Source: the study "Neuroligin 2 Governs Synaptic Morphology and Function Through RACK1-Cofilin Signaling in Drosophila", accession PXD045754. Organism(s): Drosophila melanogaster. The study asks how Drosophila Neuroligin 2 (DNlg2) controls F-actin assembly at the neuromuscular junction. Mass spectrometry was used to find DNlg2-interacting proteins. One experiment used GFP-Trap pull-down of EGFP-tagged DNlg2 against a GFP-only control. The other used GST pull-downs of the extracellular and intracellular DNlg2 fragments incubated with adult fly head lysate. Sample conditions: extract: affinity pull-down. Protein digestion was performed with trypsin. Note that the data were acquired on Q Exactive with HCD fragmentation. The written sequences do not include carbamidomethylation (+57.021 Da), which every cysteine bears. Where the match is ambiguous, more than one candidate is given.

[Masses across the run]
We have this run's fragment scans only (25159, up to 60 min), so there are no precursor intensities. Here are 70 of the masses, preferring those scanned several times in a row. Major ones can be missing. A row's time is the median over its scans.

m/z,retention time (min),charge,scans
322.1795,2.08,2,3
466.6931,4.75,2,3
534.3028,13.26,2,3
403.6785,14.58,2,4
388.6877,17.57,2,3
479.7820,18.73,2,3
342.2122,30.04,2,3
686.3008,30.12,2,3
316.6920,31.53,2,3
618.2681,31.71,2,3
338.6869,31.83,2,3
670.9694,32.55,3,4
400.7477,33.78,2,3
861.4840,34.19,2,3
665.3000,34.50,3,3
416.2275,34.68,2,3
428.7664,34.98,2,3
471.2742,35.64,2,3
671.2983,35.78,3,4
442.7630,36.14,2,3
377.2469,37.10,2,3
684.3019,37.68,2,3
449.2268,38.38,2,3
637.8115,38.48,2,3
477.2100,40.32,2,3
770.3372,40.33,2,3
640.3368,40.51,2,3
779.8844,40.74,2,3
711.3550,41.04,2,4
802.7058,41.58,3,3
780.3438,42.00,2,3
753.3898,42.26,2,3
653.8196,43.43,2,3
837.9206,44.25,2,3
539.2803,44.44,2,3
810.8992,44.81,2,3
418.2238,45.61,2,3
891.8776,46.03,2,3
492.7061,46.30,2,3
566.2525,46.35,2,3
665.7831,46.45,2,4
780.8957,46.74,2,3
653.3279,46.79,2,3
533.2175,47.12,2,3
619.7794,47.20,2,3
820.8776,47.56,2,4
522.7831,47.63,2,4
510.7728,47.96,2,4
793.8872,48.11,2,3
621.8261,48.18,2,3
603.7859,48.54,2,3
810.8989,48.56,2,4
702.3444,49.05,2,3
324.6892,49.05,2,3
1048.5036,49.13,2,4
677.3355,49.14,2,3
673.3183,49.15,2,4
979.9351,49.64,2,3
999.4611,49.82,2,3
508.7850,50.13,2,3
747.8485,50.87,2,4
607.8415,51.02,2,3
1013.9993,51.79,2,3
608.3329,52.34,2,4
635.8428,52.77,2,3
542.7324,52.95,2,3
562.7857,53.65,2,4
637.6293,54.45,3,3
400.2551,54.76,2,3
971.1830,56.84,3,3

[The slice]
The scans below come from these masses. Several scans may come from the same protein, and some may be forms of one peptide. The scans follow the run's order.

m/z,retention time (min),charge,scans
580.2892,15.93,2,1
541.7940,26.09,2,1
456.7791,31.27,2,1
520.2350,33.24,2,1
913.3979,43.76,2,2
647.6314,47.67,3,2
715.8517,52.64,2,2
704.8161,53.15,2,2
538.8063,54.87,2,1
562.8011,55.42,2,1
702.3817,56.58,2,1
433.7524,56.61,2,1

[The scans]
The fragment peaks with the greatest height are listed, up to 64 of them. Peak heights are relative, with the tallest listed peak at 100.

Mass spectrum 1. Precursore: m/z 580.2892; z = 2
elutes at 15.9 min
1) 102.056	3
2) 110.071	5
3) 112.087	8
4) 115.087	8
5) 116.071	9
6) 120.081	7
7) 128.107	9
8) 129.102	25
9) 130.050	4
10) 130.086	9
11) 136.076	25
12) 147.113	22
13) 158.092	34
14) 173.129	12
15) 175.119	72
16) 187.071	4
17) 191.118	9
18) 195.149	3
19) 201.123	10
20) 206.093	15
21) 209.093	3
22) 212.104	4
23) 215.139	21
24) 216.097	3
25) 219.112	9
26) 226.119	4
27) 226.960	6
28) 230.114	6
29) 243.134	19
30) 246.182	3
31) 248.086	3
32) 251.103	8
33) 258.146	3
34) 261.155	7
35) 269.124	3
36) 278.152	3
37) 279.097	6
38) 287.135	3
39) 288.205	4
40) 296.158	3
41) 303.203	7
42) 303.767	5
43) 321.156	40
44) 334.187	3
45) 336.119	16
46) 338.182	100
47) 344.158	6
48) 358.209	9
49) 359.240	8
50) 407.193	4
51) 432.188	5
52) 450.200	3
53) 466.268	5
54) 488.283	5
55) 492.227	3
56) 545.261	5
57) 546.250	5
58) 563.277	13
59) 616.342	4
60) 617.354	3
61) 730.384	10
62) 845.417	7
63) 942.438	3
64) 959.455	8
Match: VTNDNQEALR
Confidence: 0.99
Peak identities:
1) 102.056	3 [imm E]
2) 110.071	5 [?]
3) 112.087	8 [imm R-NH3]
4) 115.087	8 [?]
5) 116.071	9 [?]
6) 120.081	7 [?]
7) 128.107	9 [?]
8) 129.102	25 [?]
9) 130.050	4 [?]
10) 130.086	9 [?]
11) 136.076	25 [?]
12) 147.113	22 [?]
13) 158.092	34 [y1-NH3]
14) 173.129	12 [a2]
15) 175.119	72 [y1]
16) 187.071	4 [?]
17) 191.118	9 [?]
18) 195.149	3 [?]
19) 201.123	10 [b2]
20) 206.093	15 [?]
21) 209.093	3 [?]
22) 212.104	4 [?]
23) 215.139	21 [?]
24) 216.097	3 [?]
25) 219.112	9 [?]
26) 226.119	4 [?]
27) 226.960	6 [?]
28) 230.114	6 [?]
29) 243.134	19 [?]
30) 246.182	3 [?]
31) 248.086	3 [?]
32) 251.103	8 [?]
33) 258.146	3 [?]
34) 261.155	7 [?]
35) 269.124	3 [?]
36) 278.152	3 [?]
37) 279.097	6 [?]
38) 287.135	3 [?]
39) 288.205	4 [y2]
40) 296.158	3 [?]
41) 303.203	7 [?]
42) 303.767	5 [?]
43) 321.156	40 [?]
44) 334.187	3 [?]
45) 336.119	16 [?]
46) 338.182	100 [?]
47) 344.158	6 [?]
48) 358.209	9 [?]
49) 359.240	8 [y3]
50) 407.193	4 [?]
51) 432.188	5 [?]
52) 450.200	3 [?]
53) 466.268	5 [?]
54) 488.283	5 [y4]
55) 492.227	3 [?]
56) 545.261	5 [?]
57) 546.250	5 [?]
58) 563.277	13 [?]
59) 616.342	4 [y5]
60) 617.354	3 [?]
61) 730.384	10 [y6]
62) 845.417	7 [y7]
63) 942.438	3 [?]
64) 959.455	8 [y8]

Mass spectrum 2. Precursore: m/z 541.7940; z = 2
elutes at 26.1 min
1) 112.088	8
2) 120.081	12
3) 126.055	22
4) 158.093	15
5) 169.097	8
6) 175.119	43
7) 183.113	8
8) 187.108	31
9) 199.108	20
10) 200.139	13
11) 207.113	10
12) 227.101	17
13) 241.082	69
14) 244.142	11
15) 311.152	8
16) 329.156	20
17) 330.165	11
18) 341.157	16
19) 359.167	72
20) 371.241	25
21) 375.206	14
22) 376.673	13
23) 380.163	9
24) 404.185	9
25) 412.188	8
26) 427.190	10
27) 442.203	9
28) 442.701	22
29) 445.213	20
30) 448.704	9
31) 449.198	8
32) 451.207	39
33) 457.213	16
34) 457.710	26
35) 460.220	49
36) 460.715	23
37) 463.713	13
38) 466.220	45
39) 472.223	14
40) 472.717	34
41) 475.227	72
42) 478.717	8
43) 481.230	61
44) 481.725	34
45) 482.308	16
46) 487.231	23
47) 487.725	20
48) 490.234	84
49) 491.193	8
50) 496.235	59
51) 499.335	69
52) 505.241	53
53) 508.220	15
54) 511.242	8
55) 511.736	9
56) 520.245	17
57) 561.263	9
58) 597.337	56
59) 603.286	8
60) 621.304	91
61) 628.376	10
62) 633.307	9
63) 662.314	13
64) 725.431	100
Match: (+42.01)-TDVPEPVRK
Confidence: 0.90
Peak identities:
1) 112.088	8 [imm R-NH3]
2) 120.081	12 [?]
3) 126.055	22 [?]
4) 158.093	15 [?]
5) 169.097	8 [?]
6) 175.119	43 [?]
7) 183.113	8 [?]
8) 187.108	31 [?]
9) 199.108	20 [?]
10) 200.139	13 [?]
11) 207.113	10 [?]
12) 227.101	17 [?]
13) 241.082	69 [b2-H2O]
14) 244.142	11 [?]
15) 311.152	8 [?]
16) 329.156	20 [?]
17) 330.165	11 [a3]
18) 341.157	16 [?]
19) 359.167	72 [?]
20) 371.241	25 [?]
21) 375.206	14 [?]
22) 376.673	13 [?]
23) 380.163	9 [?]
24) 404.185	9 [?]
25) 412.188	8 [?]
26) 427.190	10 [?]
27) 442.203	9 [?]
28) 442.701	22 [?]
29) 445.213	20 [?]
30) 448.704	9 [?]
31) 449.198	8 [?]
32) 451.207	39 [?]
33) 457.213	16 [?]
34) 457.710	26 [?]
35) 460.220	49 [?]
36) 460.715	23 [?]
37) 463.713	13 [?]
38) 466.220	45 [?]
39) 472.223	14 [?]
40) 472.717	34 [?]
41) 475.227	72 [?]
42) 478.717	8 [?]
43) 481.230	61 [?]
44) 481.725	34 [?]
45) 482.308	16 [y4-NH3]
46) 487.231	23 [?]
47) 487.725	20 [?]
48) 490.234	84 [?]
49) 491.193	8 [?]
50) 496.235	59 [?]
51) 499.335	69 [y4]
52) 505.241	53 [?]
53) 508.220	15 [?]
54) 511.242	8 [?]
55) 511.736	9 [?]
56) 520.245	17 [?]
57) 561.263	9 [?]
58) 597.337	56 [?]
59) 603.286	8 [?]
60) 621.304	91 [?]
61) 628.376	10 [y5]
62) 633.307	9 [?]
63) 662.314	13 [?]
64) 725.431	100 [y6]

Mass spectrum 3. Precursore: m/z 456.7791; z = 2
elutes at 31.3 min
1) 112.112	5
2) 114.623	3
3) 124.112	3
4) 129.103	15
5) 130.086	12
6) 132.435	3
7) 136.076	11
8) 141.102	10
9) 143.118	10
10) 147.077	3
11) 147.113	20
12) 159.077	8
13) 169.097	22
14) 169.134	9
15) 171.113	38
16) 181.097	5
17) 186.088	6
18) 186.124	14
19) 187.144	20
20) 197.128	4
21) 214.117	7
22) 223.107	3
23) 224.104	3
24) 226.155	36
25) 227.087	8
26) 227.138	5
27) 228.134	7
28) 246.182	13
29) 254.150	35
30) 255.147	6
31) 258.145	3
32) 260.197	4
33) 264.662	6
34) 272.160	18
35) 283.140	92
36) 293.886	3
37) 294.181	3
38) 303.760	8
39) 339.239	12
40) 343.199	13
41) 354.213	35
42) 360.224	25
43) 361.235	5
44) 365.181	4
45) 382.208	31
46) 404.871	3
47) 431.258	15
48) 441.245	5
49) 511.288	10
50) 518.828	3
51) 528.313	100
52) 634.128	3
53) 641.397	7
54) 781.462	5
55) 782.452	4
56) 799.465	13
Match: IGTLPANVK
Confidence: 0.99
Peak identities:
1) 112.112	5 [?]
2) 114.623	3 [?]
3) 124.112	3 [?]
4) 129.103	15 [y1-H2O]
5) 130.086	12 [y1-NH3]
6) 132.435	3 [?]
7) 136.076	11 [?]
8) 141.102	10 [int. PA-CO]
9) 143.118	10 [a2]
10) 147.077	3 [?]
11) 147.113	20 [y1]
12) 159.077	8 [int. GT]
13) 169.097	22 [int. PA]
14) 169.134	9 [?]
15) 171.113	38 [b2]
16) 181.097	5 [?]
17) 186.088	6 [int. AN]
18) 186.124	14 [int. NV-CO]
19) 187.144	20 [?]
20) 197.128	4 [?]
21) 214.117	7 [int. NV]
22) 223.107	3 [?]
23) 224.104	3 [?]
24) 226.155	36 [?]
25) 227.087	8 [?]
26) 227.138	5 [?]
27) 228.134	7 [?]
28) 246.182	13 [y2]
29) 254.150	35 [b3-H2O]
30) 255.147	6 [?]
31) 258.145	3 [?]
32) 260.197	4 [?]
33) 264.662	6 [y5^2]
34) 272.160	18 [b3]
35) 283.140	92 [int. PAN]
36) 293.886	3 [?]
37) 294.181	3 [?]
38) 303.760	8 [?]
39) 339.239	12 [?]
40) 343.199	13 [y3-NH3]
41) 354.213	35 [?]
42) 360.224	25 [y3]
43) 361.235	5 [?]
44) 365.181	4 [?]
45) 382.208	31 [int. PANV]
46) 404.871	3 [?]
47) 431.258	15 [y4]
48) 441.245	5 [?]
49) 511.288	10 [y5-NH3]
50) 518.828	3 [?]
51) 528.313	100 [y5]
52) 634.128	3 [?]
53) 641.397	7 [y6]
54) 781.462	5 [y8-H2O]
55) 782.452	4 [?]
56) 799.465	13 [y8]

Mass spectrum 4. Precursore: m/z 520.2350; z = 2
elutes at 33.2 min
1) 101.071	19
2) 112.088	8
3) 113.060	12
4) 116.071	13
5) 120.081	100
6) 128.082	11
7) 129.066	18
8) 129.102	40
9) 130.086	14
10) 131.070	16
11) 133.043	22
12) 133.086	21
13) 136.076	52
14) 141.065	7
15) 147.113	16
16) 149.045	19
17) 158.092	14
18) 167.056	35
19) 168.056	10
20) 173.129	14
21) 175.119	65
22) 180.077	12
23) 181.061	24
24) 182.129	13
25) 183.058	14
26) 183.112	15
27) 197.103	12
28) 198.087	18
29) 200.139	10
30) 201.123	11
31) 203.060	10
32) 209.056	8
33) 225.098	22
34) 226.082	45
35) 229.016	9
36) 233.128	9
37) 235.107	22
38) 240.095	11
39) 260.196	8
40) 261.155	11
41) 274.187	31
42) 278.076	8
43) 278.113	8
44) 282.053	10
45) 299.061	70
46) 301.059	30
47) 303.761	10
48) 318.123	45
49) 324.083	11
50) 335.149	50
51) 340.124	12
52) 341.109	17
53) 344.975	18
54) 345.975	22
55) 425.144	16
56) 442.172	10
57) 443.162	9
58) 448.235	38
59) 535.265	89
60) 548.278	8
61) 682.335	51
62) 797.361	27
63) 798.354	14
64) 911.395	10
Match: QNDFSICR
Confidence: 0.99
Peak identities:
1) 101.071	19 [a1]
2) 112.088	8 [imm R-NH3]
3) 113.060	12 [?]
4) 116.071	13 [?]
5) 120.081	100 [imm F]
6) 128.082	11 [?]
7) 129.066	18 [?]
8) 129.102	40 [?]
9) 130.086	14 [?]
10) 131.070	16 [?]
11) 133.043	22 [imm C(cam)]
12) 133.086	21 [?]
13) 136.076	52 [?]
14) 141.065	7 [?]
15) 147.113	16 [?]
16) 149.045	19 [?]
17) 158.092	14 [y1-NH3]
18) 167.056	35 [?]
19) 168.056	10 [?]
20) 173.129	14 [int. SI-CO]
21) 175.119	65 [y1]
22) 180.077	12 [?]
23) 181.061	24 [?]
24) 182.129	13 [?]
25) 183.058	14 [?]
26) 183.112	15 [int. SI-H2O]
27) 197.103	12 [?]
28) 198.087	18 [?]
29) 200.139	10 [?]
30) 201.123	11 [int. SI]
31) 203.060	10 [?]
32) 209.056	8 [?]
33) 225.098	22 [b2-H2O]
34) 226.082	45 [b2-NH3]
35) 229.016	9 [?]
36) 233.128	9 [?]
37) 235.107	22 [int. FS]
38) 240.095	11 [?]
39) 260.196	8 [?]
40) 261.155	11 [?]
41) 274.187	31 [?]
42) 278.076	8 [?]
43) 278.113	8 [?]
44) 282.053	10 [?]
45) 299.061	70 [?]
46) 301.059	30 [?]
47) 303.761	10 [?]
48) 318.123	45 [y2-NH3]
49) 324.083	11 [?]
50) 335.149	50 [y2]
51) 340.124	12 [b3-H2O]
52) 341.109	17 [b3-NH3]
53) 344.975	18 [?]
54) 345.975	22 [?]
55) 425.144	16 [?]
56) 442.172	10 [?]
57) 443.162	9 [?]
58) 448.235	38 [y3]
59) 535.265	89 [y4]
60) 548.278	8 [?]
61) 682.335	51 [y5]
62) 797.361	27 [y6]
63) 798.354	14 [?]
64) 911.395	10 [y7]

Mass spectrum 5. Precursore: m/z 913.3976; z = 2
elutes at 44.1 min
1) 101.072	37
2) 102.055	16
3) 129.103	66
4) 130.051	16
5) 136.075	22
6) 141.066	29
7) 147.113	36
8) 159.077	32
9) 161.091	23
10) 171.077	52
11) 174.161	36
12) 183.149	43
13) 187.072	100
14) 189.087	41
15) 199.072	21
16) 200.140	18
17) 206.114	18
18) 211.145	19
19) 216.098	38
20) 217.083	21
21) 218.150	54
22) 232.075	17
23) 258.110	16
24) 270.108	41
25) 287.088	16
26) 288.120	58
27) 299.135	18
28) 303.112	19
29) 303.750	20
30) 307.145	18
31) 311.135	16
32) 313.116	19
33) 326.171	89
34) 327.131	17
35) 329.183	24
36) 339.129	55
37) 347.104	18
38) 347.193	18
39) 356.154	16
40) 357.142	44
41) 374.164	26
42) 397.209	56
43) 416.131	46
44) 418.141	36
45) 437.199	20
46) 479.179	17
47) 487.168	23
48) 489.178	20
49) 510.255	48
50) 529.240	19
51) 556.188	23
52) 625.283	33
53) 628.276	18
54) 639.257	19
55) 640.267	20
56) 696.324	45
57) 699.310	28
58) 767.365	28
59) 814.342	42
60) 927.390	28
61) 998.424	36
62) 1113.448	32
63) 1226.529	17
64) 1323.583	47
Match: ADTSQPLDACAADYEAK
Confidence: 0.99
Peak identities:
1) 101.072	37 [imm Q]
2) 102.055	16 [imm E]
3) 129.103	66 [y1-H2O]
4) 130.051	16 [?]
5) 136.075	22 [imm Y]
6) 141.066	29 [?]
7) 147.113	36 [y1]
8) 159.077	32 [a2]
9) 161.091	23 [?]
10) 171.077	52 [?]
11) 174.161	36 [?]
12) 183.149	43 [?]
13) 187.072	100 [b2]
14) 189.087	41 [?]
15) 199.072	21 [?]
16) 200.140	18 [y2-H2O]
17) 206.114	18 [?]
18) 211.145	19 [?]
19) 216.098	38 [?]
20) 217.083	21 [?]
21) 218.150	54 [y2]
22) 232.075	17 [?]
23) 258.110	16 [int. AAD]
24) 270.108	41 [b3-H2O]
25) 287.088	16 [?]
26) 288.120	58 [b3]
27) 299.135	18 [?]
28) 303.112	19 [int. ACA]
29) 303.750	20 [?]
30) 307.145	18 [?]
31) 311.135	16 [?]
32) 313.116	19 [?]
33) 326.171	89 [int. PLD]
34) 327.131	17 [?]
35) 329.183	24 [y3-H2O]
36) 339.129	55 [?]
37) 347.104	18 [int. DAC]
38) 347.193	18 [y3]
39) 356.154	16 [?]
40) 357.142	44 [b4-H2O]
41) 374.164	26 [?]
42) 397.209	56 [int. PLDA]
43) 416.131	46 [?]
44) 418.141	36 [int. DACA]
45) 437.199	20 [?]
46) 479.179	17 [int. ADYE]
47) 487.168	23 [?]
48) 489.178	20 [?]
49) 510.255	48 [y4]
50) 529.240	19 [?]
51) 556.188	23 [?]
52) 625.283	33 [y5]
53) 628.276	18 [int. PLDACA]
54) 639.257	19 [?]
55) 640.267	20 [?]
56) 696.324	45 [y6]
57) 699.310	28 [?]
58) 767.365	28 [y7]
59) 814.342	42 [?]
60) 927.390	28 [y8]
61) 998.424	36 [y9]
62) 1113.448	32 [y10]
63) 1226.529	17 [y11]
64) 1323.583	47 [y12]

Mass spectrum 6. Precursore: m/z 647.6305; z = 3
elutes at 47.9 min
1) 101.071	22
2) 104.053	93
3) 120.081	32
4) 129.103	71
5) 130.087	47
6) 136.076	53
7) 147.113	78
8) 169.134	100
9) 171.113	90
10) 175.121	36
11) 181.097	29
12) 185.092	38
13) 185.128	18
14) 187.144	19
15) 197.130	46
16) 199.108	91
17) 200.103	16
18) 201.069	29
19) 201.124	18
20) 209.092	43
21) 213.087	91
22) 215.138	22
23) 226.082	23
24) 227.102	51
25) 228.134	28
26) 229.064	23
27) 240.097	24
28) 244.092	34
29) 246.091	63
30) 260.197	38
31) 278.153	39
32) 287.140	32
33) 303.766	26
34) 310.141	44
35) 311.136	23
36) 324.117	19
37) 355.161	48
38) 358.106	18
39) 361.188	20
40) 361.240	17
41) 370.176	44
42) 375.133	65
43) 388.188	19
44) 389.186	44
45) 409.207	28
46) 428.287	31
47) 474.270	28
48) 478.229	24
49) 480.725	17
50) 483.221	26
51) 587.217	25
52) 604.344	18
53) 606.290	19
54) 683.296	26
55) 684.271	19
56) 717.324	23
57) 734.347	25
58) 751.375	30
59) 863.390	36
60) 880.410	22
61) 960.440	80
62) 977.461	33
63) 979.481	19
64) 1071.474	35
Match: MNEPDPVPTPEQQAEMK
Confidence: 0.99
Peak identities:
1) 101.071	22 [imm Q]
2) 104.053	93 [imm M]
3) 120.081	32 [?]
4) 129.103	71 [y1-H2O]
5) 130.087	47 [y1-NH3]
6) 136.076	53 [?]
7) 147.113	78 [y1]
8) 169.134	100 [?]
9) 171.113	90 [?]
10) 175.121	36 [?]
11) 181.097	29 [?]
12) 185.092	38 [?]
13) 185.128	18 [?]
14) 187.144	19 [?]
15) 197.130	46 [?]
16) 199.108	91 [?]
17) 200.103	16 [?]
18) 201.069	29 [?]
19) 201.124	18 [?]
20) 209.092	43 [?]
21) 213.087	91 [?]
22) 215.138	22 [?]
23) 226.082	23 [?]
24) 227.102	51 [?]
25) 228.134	28 [?]
26) 229.064	23 [b2-NH3]
27) 240.097	24 [?]
28) 244.092	34 [?]
29) 246.091	63 [b2]
30) 260.197	38 [?]
31) 278.153	39 [y2]
32) 287.140	32 [?]
33) 303.766	26 [?]
34) 310.141	44 [int. PDP]
35) 311.136	23 [?]
36) 324.117	19 [?]
37) 355.161	48 [int. PEQ]
38) 358.106	18 [b3-NH3]
39) 361.188	20 [?]
40) 361.240	17 [?]
41) 370.176	44 [?]
42) 375.133	65 [b3]
43) 388.188	19 [?]
44) 389.186	44 [y3-H2O]
45) 409.207	28 [int. PDPV]
46) 428.287	31 [?]
47) 474.270	28 [?]
48) 478.229	24 [y4]
49) 480.725	17 [y8^2]
50) 483.221	26 [int. PEQQ]
51) 587.217	25 [b5]
52) 604.344	18 [?]
53) 606.290	19 [y5]
54) 683.296	26 [int. PEQQAE]
55) 684.271	19 [b6]
56) 717.324	23 [y6-NH3]
57) 734.347	25 [y6]
58) 751.375	30 [?]
59) 863.390	36 [y7]
60) 880.410	22 [?]
61) 960.440	80 [y8]
62) 977.461	33 [?]
63) 979.481	19 [?]
64) 1071.474	35 [?]

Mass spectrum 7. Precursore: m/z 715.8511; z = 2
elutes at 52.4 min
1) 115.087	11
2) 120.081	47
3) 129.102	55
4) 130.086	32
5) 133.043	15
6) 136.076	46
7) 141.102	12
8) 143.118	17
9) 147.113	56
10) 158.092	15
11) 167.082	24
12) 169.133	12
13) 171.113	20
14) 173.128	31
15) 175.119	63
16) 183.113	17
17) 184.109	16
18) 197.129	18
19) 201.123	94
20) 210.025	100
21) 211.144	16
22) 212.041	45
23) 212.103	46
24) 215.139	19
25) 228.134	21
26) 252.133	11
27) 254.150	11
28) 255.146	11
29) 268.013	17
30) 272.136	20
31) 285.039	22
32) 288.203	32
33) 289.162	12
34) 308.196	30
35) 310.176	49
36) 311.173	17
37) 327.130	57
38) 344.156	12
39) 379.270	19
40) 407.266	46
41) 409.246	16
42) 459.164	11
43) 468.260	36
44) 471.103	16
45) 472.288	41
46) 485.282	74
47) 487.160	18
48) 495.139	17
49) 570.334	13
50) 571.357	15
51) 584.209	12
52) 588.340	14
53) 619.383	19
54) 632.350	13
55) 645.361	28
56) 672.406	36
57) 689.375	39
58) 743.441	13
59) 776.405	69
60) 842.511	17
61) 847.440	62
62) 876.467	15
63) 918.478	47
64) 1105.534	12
Match: DLPNDCPPLVYK
Confidence: 0.99
Peak identities:
1) 115.087	11 [?]
2) 120.081	47 [?]
3) 129.102	55 [y1-H2O]
4) 130.086	32 [y1-NH3]
5) 133.043	15 [imm C(cam)]
6) 136.076	46 [imm Y]
7) 141.102	12 [?]
8) 143.118	17 [?]
9) 147.113	56 [y1]
10) 158.092	15 [?]
11) 167.082	24 [?]
12) 169.133	12 [?]
13) 171.113	20 [?]
14) 173.128	31 [?]
15) 175.119	63 [?]
16) 183.113	17 [?]
17) 184.109	16 [?]
18) 197.129	18 [?]
19) 201.123	94 [a2]
20) 210.025	100 [?]
21) 211.144	16 [?]
22) 212.041	45 [?]
23) 212.103	46 [?]
24) 215.139	19 [?]
25) 228.134	21 [?]
26) 252.133	11 [?]
27) 254.150	11 [?]
28) 255.146	11 [?]
29) 268.013	17 [?]
30) 272.136	20 [?]
31) 285.039	22 [?]
32) 288.203	32 [?]
33) 289.162	12 [?]
34) 308.196	30 [?]
35) 310.176	49 [y2]
36) 311.173	17 [?]
37) 327.130	57 [?]
38) 344.156	12 [?]
39) 379.270	19 [?]
40) 407.266	46 [?]
41) 409.246	16 [y3]
42) 459.164	11 [?]
43) 468.260	36 [?]
44) 471.103	16 [?]
45) 472.288	41 [?]
46) 485.282	74 [?]
47) 487.160	18 [?]
48) 495.139	17 [?]
49) 570.334	13 [?]
50) 571.357	15 [?]
51) 584.209	12 [?]
52) 588.340	14 [?]
53) 619.383	19 [y5]
54) 632.350	13 [?]
55) 645.361	28 [?]
56) 672.406	36 [?]
57) 689.375	39 [?]
58) 743.441	13 [?]
59) 776.405	69 [?]
60) 842.511	17 [?]
61) 847.440	62 [?]
62) 876.467	15 [y7]
63) 918.478	47 [?]
64) 1105.534	12 [y9]

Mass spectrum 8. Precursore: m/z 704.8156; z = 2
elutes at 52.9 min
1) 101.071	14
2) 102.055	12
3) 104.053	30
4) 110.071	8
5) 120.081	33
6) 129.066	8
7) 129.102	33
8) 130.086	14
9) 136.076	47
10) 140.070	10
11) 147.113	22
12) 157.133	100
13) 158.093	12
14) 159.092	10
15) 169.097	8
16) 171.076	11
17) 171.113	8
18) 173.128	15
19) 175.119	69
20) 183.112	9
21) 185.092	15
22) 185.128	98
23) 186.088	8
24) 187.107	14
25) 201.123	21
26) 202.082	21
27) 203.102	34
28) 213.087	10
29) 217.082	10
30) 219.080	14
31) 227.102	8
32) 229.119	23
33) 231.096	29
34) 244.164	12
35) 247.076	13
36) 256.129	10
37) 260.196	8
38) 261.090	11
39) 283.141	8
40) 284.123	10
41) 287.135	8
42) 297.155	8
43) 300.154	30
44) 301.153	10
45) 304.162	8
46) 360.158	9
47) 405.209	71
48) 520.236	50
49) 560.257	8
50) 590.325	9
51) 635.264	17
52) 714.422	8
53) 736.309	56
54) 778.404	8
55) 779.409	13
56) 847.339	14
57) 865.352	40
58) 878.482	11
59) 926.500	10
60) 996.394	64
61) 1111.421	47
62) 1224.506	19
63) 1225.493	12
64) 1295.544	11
Match: IALDMETDDTER
Confidence: 0.99
Peak identities:
1) 101.071	14 [?]
2) 102.055	12 [imm E]
3) 104.053	30 [imm M]
4) 110.071	8 [?]
5) 120.081	33 [?]
6) 129.066	8 [?]
7) 129.102	33 [?]
8) 130.086	14 [?]
9) 136.076	47 [?]
10) 140.070	10 [?]
11) 147.113	22 [?]
12) 157.133	100 [a2]
13) 158.093	12 [y1-NH3]
14) 159.092	10 [?]
15) 169.097	8 [?]
16) 171.076	11 [?]
17) 171.113	8 [?]
18) 173.128	15 [?]
19) 175.119	69 [y1]
20) 183.112	9 [?]
21) 185.092	15 [?]
22) 185.128	98 [b2]
23) 186.088	8 [?]
24) 187.107	14 [?]
25) 201.123	21 [int. LD-CO]
26) 202.082	21 [?]
27) 203.102	34 [int. ET-CO]
28) 213.087	10 [int. ET-H2O]
29) 217.082	10 [int. TD]
30) 219.080	14 [int. DM-CO]
31) 227.102	8 [?]
32) 229.119	23 [int. LD]
33) 231.096	29 [int. ET]
34) 244.164	12 [?]
35) 247.076	13 [int. DM]
36) 256.129	10 [?]
37) 260.196	8 [?]
38) 261.090	11 [int. ME]
39) 283.141	8 [?]
40) 284.123	10 [?]
41) 287.135	8 [y2-NH3]
42) 297.155	8 [?]
43) 300.154	30 [int. ALD]
44) 301.153	10 [?]
45) 304.162	8 [y2]
46) 360.158	9 [int. LDM]
47) 405.209	71 [y3]
48) 520.236	50 [y4]
49) 560.257	8 [?]
50) 590.325	9 [?]
51) 635.264	17 [y5]
52) 714.422	8 [?]
53) 736.309	56 [y6]
54) 778.404	8 [?]
55) 779.409	13 [?]
56) 847.339	14 [y7-H2O]
57) 865.352	40 [y7]
58) 878.482	11 [?]
59) 926.500	10 [?]
60) 996.394	64 [y8]
61) 1111.421	47 [y9]
62) 1224.506	19 [y10]
63) 1225.493	12 [?]
64) 1295.544	11 [y11]

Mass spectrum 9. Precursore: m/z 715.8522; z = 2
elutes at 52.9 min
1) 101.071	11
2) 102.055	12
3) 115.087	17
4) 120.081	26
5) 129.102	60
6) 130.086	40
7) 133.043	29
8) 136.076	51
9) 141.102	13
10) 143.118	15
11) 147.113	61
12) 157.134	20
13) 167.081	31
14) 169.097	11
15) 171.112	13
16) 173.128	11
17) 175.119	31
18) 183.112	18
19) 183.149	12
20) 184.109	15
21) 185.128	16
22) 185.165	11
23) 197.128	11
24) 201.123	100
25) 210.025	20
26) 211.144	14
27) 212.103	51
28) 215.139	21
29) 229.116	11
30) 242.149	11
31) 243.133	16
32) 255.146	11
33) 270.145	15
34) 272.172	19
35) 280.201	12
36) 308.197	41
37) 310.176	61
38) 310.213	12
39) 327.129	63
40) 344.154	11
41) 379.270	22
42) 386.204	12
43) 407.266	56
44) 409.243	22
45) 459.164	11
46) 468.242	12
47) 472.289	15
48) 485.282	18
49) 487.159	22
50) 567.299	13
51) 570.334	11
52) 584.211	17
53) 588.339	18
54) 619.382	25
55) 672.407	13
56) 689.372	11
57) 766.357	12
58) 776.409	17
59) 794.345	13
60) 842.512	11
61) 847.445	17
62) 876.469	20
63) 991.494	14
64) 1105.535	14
Same precursor as scan 7. Shared peaks include that scan's y1, y2, y3, y5, y7 and y9.
Match: DLPNDCPPLVYK
Confidence: 0.99
Peak identities:
1) 101.071	11 [?]
2) 102.055	12 [?]
3) 115.087	17 [?]
4) 120.081	26 [?]
5) 129.102	60 [y1-H2O]
6) 130.086	40 [y1-NH3]
7) 133.043	29 [imm C(cam)]
8) 136.076	51 [imm Y]
9) 141.102	13 [?]
10) 143.118	15 [?]
11) 147.113	61 [y1]
12) 157.134	20 [?]
13) 167.081	31 [?]
14) 169.097	11 [?]
15) 171.112	13 [?]
16) 173.128	11 [?]
17) 175.119	31 [?]
18) 183.112	18 [?]
19) 183.149	12 [?]
20) 184.109	15 [?]
21) 185.128	16 [?]
22) 185.165	11 [?]
23) 197.128	11 [?]
24) 201.123	100 [a2]
25) 210.025	20 [?]
26) 211.144	14 [?]
27) 212.103	51 [?]
28) 215.139	21 [?]
29) 229.116	11 [b2]
30) 242.149	11 [?]
31) 243.133	16 [?]
32) 255.146	11 [?]
33) 270.145	15 [?]
34) 272.172	19 [?]
35) 280.201	12 [?]
36) 308.197	41 [int. PPL]
37) 310.176	61 [y2]
38) 310.213	12 [int. PLV]
39) 327.129	63 [int. PND]
40) 344.154	11 [?]
41) 379.270	22 [?]
42) 386.204	12 [?]
43) 407.266	56 [int. PPLV]
44) 409.243	22 [y3]
45) 459.164	11 [?]
46) 468.242	12 [?]
47) 472.289	15 [?]
48) 485.282	18 [?]
49) 487.159	22 [int. PNDC]
50) 567.299	13 [?]
51) 570.334	11 [?]
52) 584.211	17 [int. PNDCP]
53) 588.339	18 [?]
54) 619.382	25 [y5]
55) 672.407	13 [?]
56) 689.372	11 [?]
57) 766.357	12 [?]
58) 776.409	17 [?]
59) 794.345	13 [?]
60) 842.512	11 [?]
61) 847.445	17 [?]
62) 876.469	20 [y7]
63) 991.494	14 [y8]
64) 1105.535	14 [y9]

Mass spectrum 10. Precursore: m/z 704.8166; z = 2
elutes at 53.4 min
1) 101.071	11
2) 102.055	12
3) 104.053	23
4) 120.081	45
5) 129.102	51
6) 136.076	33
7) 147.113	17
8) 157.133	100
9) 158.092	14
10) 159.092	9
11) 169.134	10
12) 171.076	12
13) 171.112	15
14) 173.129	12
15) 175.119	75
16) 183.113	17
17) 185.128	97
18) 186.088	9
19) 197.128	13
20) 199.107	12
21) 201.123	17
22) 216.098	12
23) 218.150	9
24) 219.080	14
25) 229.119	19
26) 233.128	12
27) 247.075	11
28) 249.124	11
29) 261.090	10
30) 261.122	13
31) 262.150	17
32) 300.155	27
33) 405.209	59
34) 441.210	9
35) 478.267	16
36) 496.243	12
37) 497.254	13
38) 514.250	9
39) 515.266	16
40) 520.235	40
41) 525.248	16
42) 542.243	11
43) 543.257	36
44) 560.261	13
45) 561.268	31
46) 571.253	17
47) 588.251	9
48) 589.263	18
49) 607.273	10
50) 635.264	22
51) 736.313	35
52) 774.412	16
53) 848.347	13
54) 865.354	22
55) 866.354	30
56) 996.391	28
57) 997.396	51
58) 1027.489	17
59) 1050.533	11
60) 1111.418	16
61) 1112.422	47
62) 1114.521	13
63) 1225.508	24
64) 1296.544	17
The same precursor as scan 8. The peaks in common include scan 8's y1, y3, y4, y5, y6, y7, y8 and y9.
Match: IALDMETDDTER
Confidence: 0.99
Peak identities:
1) 101.071	11 [?]
2) 102.055	12 [imm E]
3) 104.053	23 [imm M]
4) 120.081	45 [?]
5) 129.102	51 [?]
6) 136.076	33 [?]
7) 147.113	17 [?]
8) 157.133	100 [a2]
9) 158.092	14 [y1-NH3]
10) 159.092	9 [?]
11) 169.134	10 [?]
12) 171.076	12 [?]
13) 171.112	15 [?]
14) 173.129	12 [?]
15) 175.119	75 [y1]
16) 183.113	17 [?]
17) 185.128	97 [b2]
18) 186.088	9 [?]
19) 197.128	13 [?]
20) 199.107	12 [?]
21) 201.123	17 [?]
22) 216.098	12 [?]
23) 218.150	9 [?]
24) 219.080	14 [?]
25) 229.119	19 [?]
26) 233.128	12 [?]
27) 247.075	11 [?]
28) 249.124	11 [?]
29) 261.090	10 [?]
30) 261.122	13 [?]
31) 262.150	17 [?]
32) 300.155	27 [int. ALD]
33) 405.209	59 [y3]
34) 441.210	9 [?]
35) 478.267	16 [?]
36) 496.243	12 [?]
37) 497.254	13 [?]
38) 514.250	9 [?]
39) 515.266	16 [?]
40) 520.235	40 [y4]
41) 525.248	16 [?]
42) 542.243	11 [?]
43) 543.257	36 [?]
44) 560.261	13 [?]
45) 561.268	31 [?]
46) 571.253	17 [?]
47) 588.251	9 [?]
48) 589.263	18 [?]
49) 607.273	10 [?]
50) 635.264	22 [y5]
51) 736.313	35 [y6]
52) 774.412	16 [?]
53) 848.347	13 [?]
54) 865.354	22 [y7]
55) 866.354	30 [?]
56) 996.391	28 [y8]
57) 997.396	51 [?]
58) 1027.489	17 [?]
59) 1050.533	11 [?]
60) 1111.418	16 [y9]
61) 1112.422	47 [?]
62) 1114.521	13 [?]
63) 1225.508	24 [?]
64) 1296.544	17 [?]

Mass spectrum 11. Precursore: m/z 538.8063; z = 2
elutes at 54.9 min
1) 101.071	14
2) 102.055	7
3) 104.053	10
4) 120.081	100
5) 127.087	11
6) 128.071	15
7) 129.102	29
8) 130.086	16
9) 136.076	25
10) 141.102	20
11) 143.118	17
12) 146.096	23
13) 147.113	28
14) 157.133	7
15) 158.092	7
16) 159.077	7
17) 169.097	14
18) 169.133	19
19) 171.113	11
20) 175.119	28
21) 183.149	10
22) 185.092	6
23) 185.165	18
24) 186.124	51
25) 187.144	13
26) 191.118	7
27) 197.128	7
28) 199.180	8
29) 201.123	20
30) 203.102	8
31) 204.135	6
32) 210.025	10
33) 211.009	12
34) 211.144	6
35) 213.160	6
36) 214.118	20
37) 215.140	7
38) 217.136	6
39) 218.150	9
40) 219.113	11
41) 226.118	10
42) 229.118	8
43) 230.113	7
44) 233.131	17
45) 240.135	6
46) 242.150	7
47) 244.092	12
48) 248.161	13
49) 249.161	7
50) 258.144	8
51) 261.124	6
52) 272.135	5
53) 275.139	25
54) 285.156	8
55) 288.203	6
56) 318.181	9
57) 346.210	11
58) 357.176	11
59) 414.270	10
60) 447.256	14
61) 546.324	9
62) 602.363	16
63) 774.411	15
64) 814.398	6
Match: NVAFVVTGAAK
Confidence: 0.99
Peak identities:
1) 101.071	14 [?]
2) 102.055	7 [?]
3) 104.053	10 [?]
4) 120.081	100 [imm F]
5) 127.087	11 [?]
6) 128.071	15 [?]
7) 129.102	29 [y1-H2O]
8) 130.086	16 [y1-NH3]
9) 136.076	25 [?]
10) 141.102	20 [?]
11) 143.118	17 [?]
12) 146.096	23 [?]
13) 147.113	28 [y1]
14) 157.133	7 [?]
15) 158.092	7 [?]
16) 159.077	7 [?]
17) 169.097	14 [?]
18) 169.133	19 [?]
19) 171.113	11 [?]
20) 175.119	28 [?]
21) 183.149	10 [?]
22) 185.092	6 [?]
23) 185.165	18 [?]
24) 186.124	51 [a2]
25) 187.144	13 [?]
26) 191.118	7 [?]
27) 197.128	7 [?]
28) 199.180	8 [?]
29) 201.123	20 [y2-NH3]
30) 203.102	8 [?]
31) 204.135	6 [?]
32) 210.025	10 [?]
33) 211.009	12 [?]
34) 211.144	6 [?]
35) 213.160	6 [?]
36) 214.118	20 [b2]
37) 215.140	7 [?]
38) 217.136	6 [?]
39) 218.150	9 [y2]
40) 219.113	11 [?]
41) 226.118	10 [?]
42) 229.118	8 [?]
43) 230.113	7 [int. TGA]
44) 233.131	17 [?]
45) 240.135	6 [int. VTG-H2O]
46) 242.150	7 [?]
47) 244.092	12 [?]
48) 248.161	13 [?]
49) 249.161	7 [?]
50) 258.144	8 [int. VTG]
51) 261.124	6 [?]
52) 272.135	5 [?]
53) 275.139	25 [?]
54) 285.156	8 [b3]
55) 288.203	6 [?]
56) 318.181	9 [int. VAF]
57) 346.210	11 [y4]
58) 357.176	11 [?]
59) 414.270	10 [?]
60) 447.256	14 [y5]
61) 546.324	9 [y6]
62) 602.363	16 [?]
63) 774.411	15 [?]
64) 814.398	6 [?]

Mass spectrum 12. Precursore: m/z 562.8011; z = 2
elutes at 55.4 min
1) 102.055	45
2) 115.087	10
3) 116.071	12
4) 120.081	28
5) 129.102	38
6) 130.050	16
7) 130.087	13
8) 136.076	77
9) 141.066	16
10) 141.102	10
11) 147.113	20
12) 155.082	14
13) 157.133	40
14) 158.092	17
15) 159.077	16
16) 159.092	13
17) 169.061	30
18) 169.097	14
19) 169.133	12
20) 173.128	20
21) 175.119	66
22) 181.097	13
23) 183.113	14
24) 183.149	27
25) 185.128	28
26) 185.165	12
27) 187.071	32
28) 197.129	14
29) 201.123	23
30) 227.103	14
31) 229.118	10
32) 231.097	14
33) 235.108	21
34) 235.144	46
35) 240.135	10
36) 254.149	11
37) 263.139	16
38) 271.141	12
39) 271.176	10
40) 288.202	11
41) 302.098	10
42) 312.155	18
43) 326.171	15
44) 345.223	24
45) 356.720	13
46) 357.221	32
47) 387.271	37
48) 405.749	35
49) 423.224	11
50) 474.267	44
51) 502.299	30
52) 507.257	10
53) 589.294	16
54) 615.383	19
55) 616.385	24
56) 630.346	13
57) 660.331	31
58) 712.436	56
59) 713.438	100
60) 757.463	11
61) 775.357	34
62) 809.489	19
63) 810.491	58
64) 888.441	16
Match: EGEPPIDVLR
Confidence: 0.99
Peak identities:
1) 102.055	45 [a1]
2) 115.087	10 [?]
3) 116.071	12 [?]
4) 120.081	28 [?]
5) 129.102	38 [?]
6) 130.050	16 [?]
7) 130.087	13 [?]
8) 136.076	77 [?]
9) 141.066	16 [?]
10) 141.102	10 [?]
11) 147.113	20 [?]
12) 155.082	14 [?]
13) 157.133	40 [?]
14) 158.092	17 [y1-NH3]
15) 159.077	16 [a2]
16) 159.092	13 [?]
17) 169.061	30 [b2-H2O]
18) 169.097	14 [?]
19) 169.133	12 [?]
20) 173.128	20 [?]
21) 175.119	66 [y1]
22) 181.097	13 [?]
23) 183.113	14 [?]
24) 183.149	27 [?]
25) 185.128	28 [?]
26) 185.165	12 [?]
27) 187.071	32 [b2]
28) 197.129	14 [?]
29) 201.123	23 [?]
30) 227.103	14 [?]
31) 229.118	10 [?]
32) 231.097	14 [?]
33) 235.108	21 [?]
34) 235.144	46 [?]
35) 240.135	10 [?]
36) 254.149	11 [?]
37) 263.139	16 [?]
38) 271.141	12 [?]
39) 271.176	10 [y2-NH3]
40) 288.202	11 [y2]
41) 302.098	10 [?]
42) 312.155	18 [?]
43) 326.171	15 [int. PID]
44) 345.223	24 [?]
45) 356.720	13 [y6^2]
46) 357.221	32 [?]
47) 387.271	37 [y3]
48) 405.749	35 [?]
49) 423.224	11 [int. PPID]
50) 474.267	44 [?]
51) 502.299	30 [y4]
52) 507.257	10 [?]
53) 589.294	16 [?]
54) 615.383	19 [y5]
55) 616.385	24 [?]
56) 630.346	13 [?]
57) 660.331	31 [?]
58) 712.436	56 [y6]
59) 713.438	100 [?]
60) 757.463	11 [?]
61) 775.357	34 [?]
62) 809.489	19 [y7]
63) 810.491	58 [?]
64) 888.441	16 [?]

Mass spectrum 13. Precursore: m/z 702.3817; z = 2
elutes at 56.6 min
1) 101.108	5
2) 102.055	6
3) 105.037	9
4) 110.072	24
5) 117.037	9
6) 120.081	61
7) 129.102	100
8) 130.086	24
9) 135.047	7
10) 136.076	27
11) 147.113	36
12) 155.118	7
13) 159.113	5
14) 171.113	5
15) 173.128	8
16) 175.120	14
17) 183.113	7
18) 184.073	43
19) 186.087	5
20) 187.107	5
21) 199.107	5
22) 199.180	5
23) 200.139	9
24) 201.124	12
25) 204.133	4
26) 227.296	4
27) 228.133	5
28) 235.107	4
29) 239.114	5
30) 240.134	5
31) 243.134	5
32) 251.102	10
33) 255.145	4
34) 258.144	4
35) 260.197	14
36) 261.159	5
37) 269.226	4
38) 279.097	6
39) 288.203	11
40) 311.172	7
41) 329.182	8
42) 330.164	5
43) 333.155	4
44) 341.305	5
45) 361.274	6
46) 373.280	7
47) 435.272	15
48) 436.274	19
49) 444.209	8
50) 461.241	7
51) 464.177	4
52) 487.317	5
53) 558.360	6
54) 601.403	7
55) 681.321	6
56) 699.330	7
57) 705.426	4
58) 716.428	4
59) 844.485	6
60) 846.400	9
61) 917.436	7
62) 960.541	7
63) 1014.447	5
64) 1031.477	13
Match: KAEDGPTFANLLK
Confidence: 0.99
Peak identities:
1) 101.108	5 [a1]
2) 102.055	6 [imm E]
3) 105.037	9 [?]
4) 110.072	24 [?]
5) 117.037	9 [?]
6) 120.081	61 [imm F]
7) 129.102	100 [y1-H2O]
8) 130.086	24 [y1-NH3]
9) 135.047	7 [?]
10) 136.076	27 [?]
11) 147.113	36 [y1]
12) 155.118	7 [?]
13) 159.113	5 [?]
14) 171.113	5 [?]
15) 173.128	8 [?]
16) 175.120	14 [?]
17) 183.113	7 [b2-NH3]
18) 184.073	43 [?]
19) 186.087	5 [?]
20) 187.107	5 [?]
21) 199.107	5 [?]
22) 199.180	5 [?]
23) 200.139	9 [b2]
24) 201.124	12 [?]
25) 204.133	4 [?]
26) 227.296	4 [?]
27) 228.133	5 [?]
28) 235.107	4 [?]
29) 239.114	5 [?]
30) 240.134	5 [?]
31) 243.134	5 [?]
32) 251.102	10 [?]
33) 255.145	4 [?]
34) 258.144	4 [?]
35) 260.197	14 [y2]
36) 261.159	5 [?]
37) 269.226	4 [?]
38) 279.097	6 [?]
39) 288.203	11 [?]
40) 311.172	7 [b3-H2O]
41) 329.182	8 [b3]
42) 330.164	5 [?]
43) 333.155	4 [int. FAN]
44) 341.305	5 [?]
45) 361.274	6 [?]
46) 373.280	7 [y3]
47) 435.272	15 [?]
48) 436.274	19 [?]
49) 444.209	8 [b4]
50) 461.241	7 [?]
51) 464.177	4 [?]
52) 487.317	5 [?]
53) 558.360	6 [y5]
54) 601.403	7 [?]
55) 681.321	6 [b7-H2O]
56) 699.330	7 [b7]
57) 705.426	4 [y6]
58) 716.428	4 [?]
59) 844.485	6 [?]
60) 846.400	9 [b8]
61) 917.436	7 [b9]
62) 960.541	7 [y9]
63) 1014.447	5 [b10-NH3]
64) 1031.477	13 [b10]

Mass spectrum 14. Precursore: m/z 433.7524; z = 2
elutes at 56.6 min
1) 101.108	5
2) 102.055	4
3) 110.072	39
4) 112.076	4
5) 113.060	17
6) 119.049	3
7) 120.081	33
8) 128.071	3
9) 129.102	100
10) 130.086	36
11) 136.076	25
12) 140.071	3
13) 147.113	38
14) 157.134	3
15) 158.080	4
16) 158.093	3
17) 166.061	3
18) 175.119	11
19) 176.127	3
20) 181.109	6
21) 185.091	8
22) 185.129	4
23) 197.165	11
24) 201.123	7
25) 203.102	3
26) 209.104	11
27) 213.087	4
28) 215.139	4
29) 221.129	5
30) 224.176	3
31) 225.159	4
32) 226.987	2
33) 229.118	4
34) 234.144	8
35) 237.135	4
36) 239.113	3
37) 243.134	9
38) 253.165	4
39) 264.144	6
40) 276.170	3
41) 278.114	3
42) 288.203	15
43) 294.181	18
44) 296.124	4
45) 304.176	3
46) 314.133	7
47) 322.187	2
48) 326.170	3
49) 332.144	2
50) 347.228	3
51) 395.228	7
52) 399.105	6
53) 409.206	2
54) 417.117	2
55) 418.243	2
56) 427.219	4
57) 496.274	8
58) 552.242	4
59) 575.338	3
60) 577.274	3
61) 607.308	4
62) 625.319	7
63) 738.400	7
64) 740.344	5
Match: KLETTFK
Confidence: 0.99
Peak identities:
1) 101.108	5 [a1]
2) 102.055	4 [imm E]
3) 110.072	39 [?]
4) 112.076	4 [?]
5) 113.060	17 [?]
6) 119.049	3 [?]
7) 120.081	33 [imm F]
8) 128.071	3 [?]
9) 129.102	100 [y1-H2O]
10) 130.086	36 [y1-NH3]
11) 136.076	25 [?]
12) 140.071	3 [?]
13) 147.113	38 [y1]
14) 157.134	3 [?]
15) 158.080	4 [?]
16) 158.093	3 [?]
17) 166.061	3 [?]
18) 175.119	11 [?]
19) 176.127	3 [?]
20) 181.109	6 [?]
21) 185.091	8 [?]
22) 185.129	4 [?]
23) 197.165	11 [?]
24) 201.123	7 [?]
25) 203.102	3 [?]
26) 209.104	11 [?]
27) 213.087	4 [?]
28) 215.139	4 [?]
29) 221.129	5 [?]
30) 224.176	3 [b2-H2O]
31) 225.159	4 [b2-NH3]
32) 226.987	2 [?]
33) 229.118	4 [?]
34) 234.144	8 [?]
35) 237.135	4 [?]
36) 239.113	3 [?]
37) 243.134	9 [?]
38) 253.165	4 [?]
39) 264.144	6 [?]
40) 276.170	3 [y2-H2O]
41) 278.114	3 [?]
42) 288.203	15 [?]
43) 294.181	18 [y2]
44) 296.124	4 [?]
45) 304.176	3 [?]
46) 314.133	7 [int. ETT-H2O]
47) 322.187	2 [?]
48) 326.170	3 [?]
49) 332.144	2 [int. ETT]
50) 347.228	3 [?]
51) 395.228	7 [y3]
52) 399.105	6 [?]
53) 409.206	2 [?]
54) 417.117	2 [?]
55) 418.243	2 [?]
56) 427.219	4 [?]
57) 496.274	8 [y4]
58) 552.242	4 [?]
59) 575.338	3 [?]
60) 577.274	3 [?]
61) 607.308	4 [y5-H2O]
62) 625.319	7 [y5]
63) 738.400	7 [y6]
64) 740.344	5 [?]

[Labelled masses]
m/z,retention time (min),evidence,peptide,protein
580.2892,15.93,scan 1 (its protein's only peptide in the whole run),VTNDNQEALR,svr (rests on one peptide)
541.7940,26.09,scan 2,(+42.01)-TDVPEPVRK,Neurochondrin
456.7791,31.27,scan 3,IGTLPANVK,Neurochondrin
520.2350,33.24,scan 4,QNDFSICR,Neurochondrin
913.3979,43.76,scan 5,ADTSQPLDACAADYEAK,Pgls
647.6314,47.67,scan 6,MNEPDPVPTPEQQAEMK,Neurochondrin
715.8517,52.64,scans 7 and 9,DLPNDCPPLVYK,Neurochondrin
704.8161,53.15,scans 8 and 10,IALDMETDDTER,Neurochondrin
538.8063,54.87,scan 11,NVAFVVTGAAK,Pgls
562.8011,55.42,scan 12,EGEPPIDVLR,Neurochondrin
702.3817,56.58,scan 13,KAEDGPTFANLLK,Neurochondrin
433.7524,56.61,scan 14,KLETTFK,Neurochondrin

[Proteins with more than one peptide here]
- Scans 2, 3, 4, 6, 7, 8, 9, 10, 12, 13 and 14: 9 peptides of Neurochondrin homolog (Neurochondrin, Q9VI25). These scans cover residues 2-10, 65-76, 197-208, 305-311, 429-438, 493-509, 532-544, 583-590 and 670-678 of its 723 residues.
- Scans 5 and 11: 2 peptides of Probable 6-phosphogluconolactonase (Pgls, Q9VZ64). These scans cover residues 109-125 and 190-200 of its 243 residues.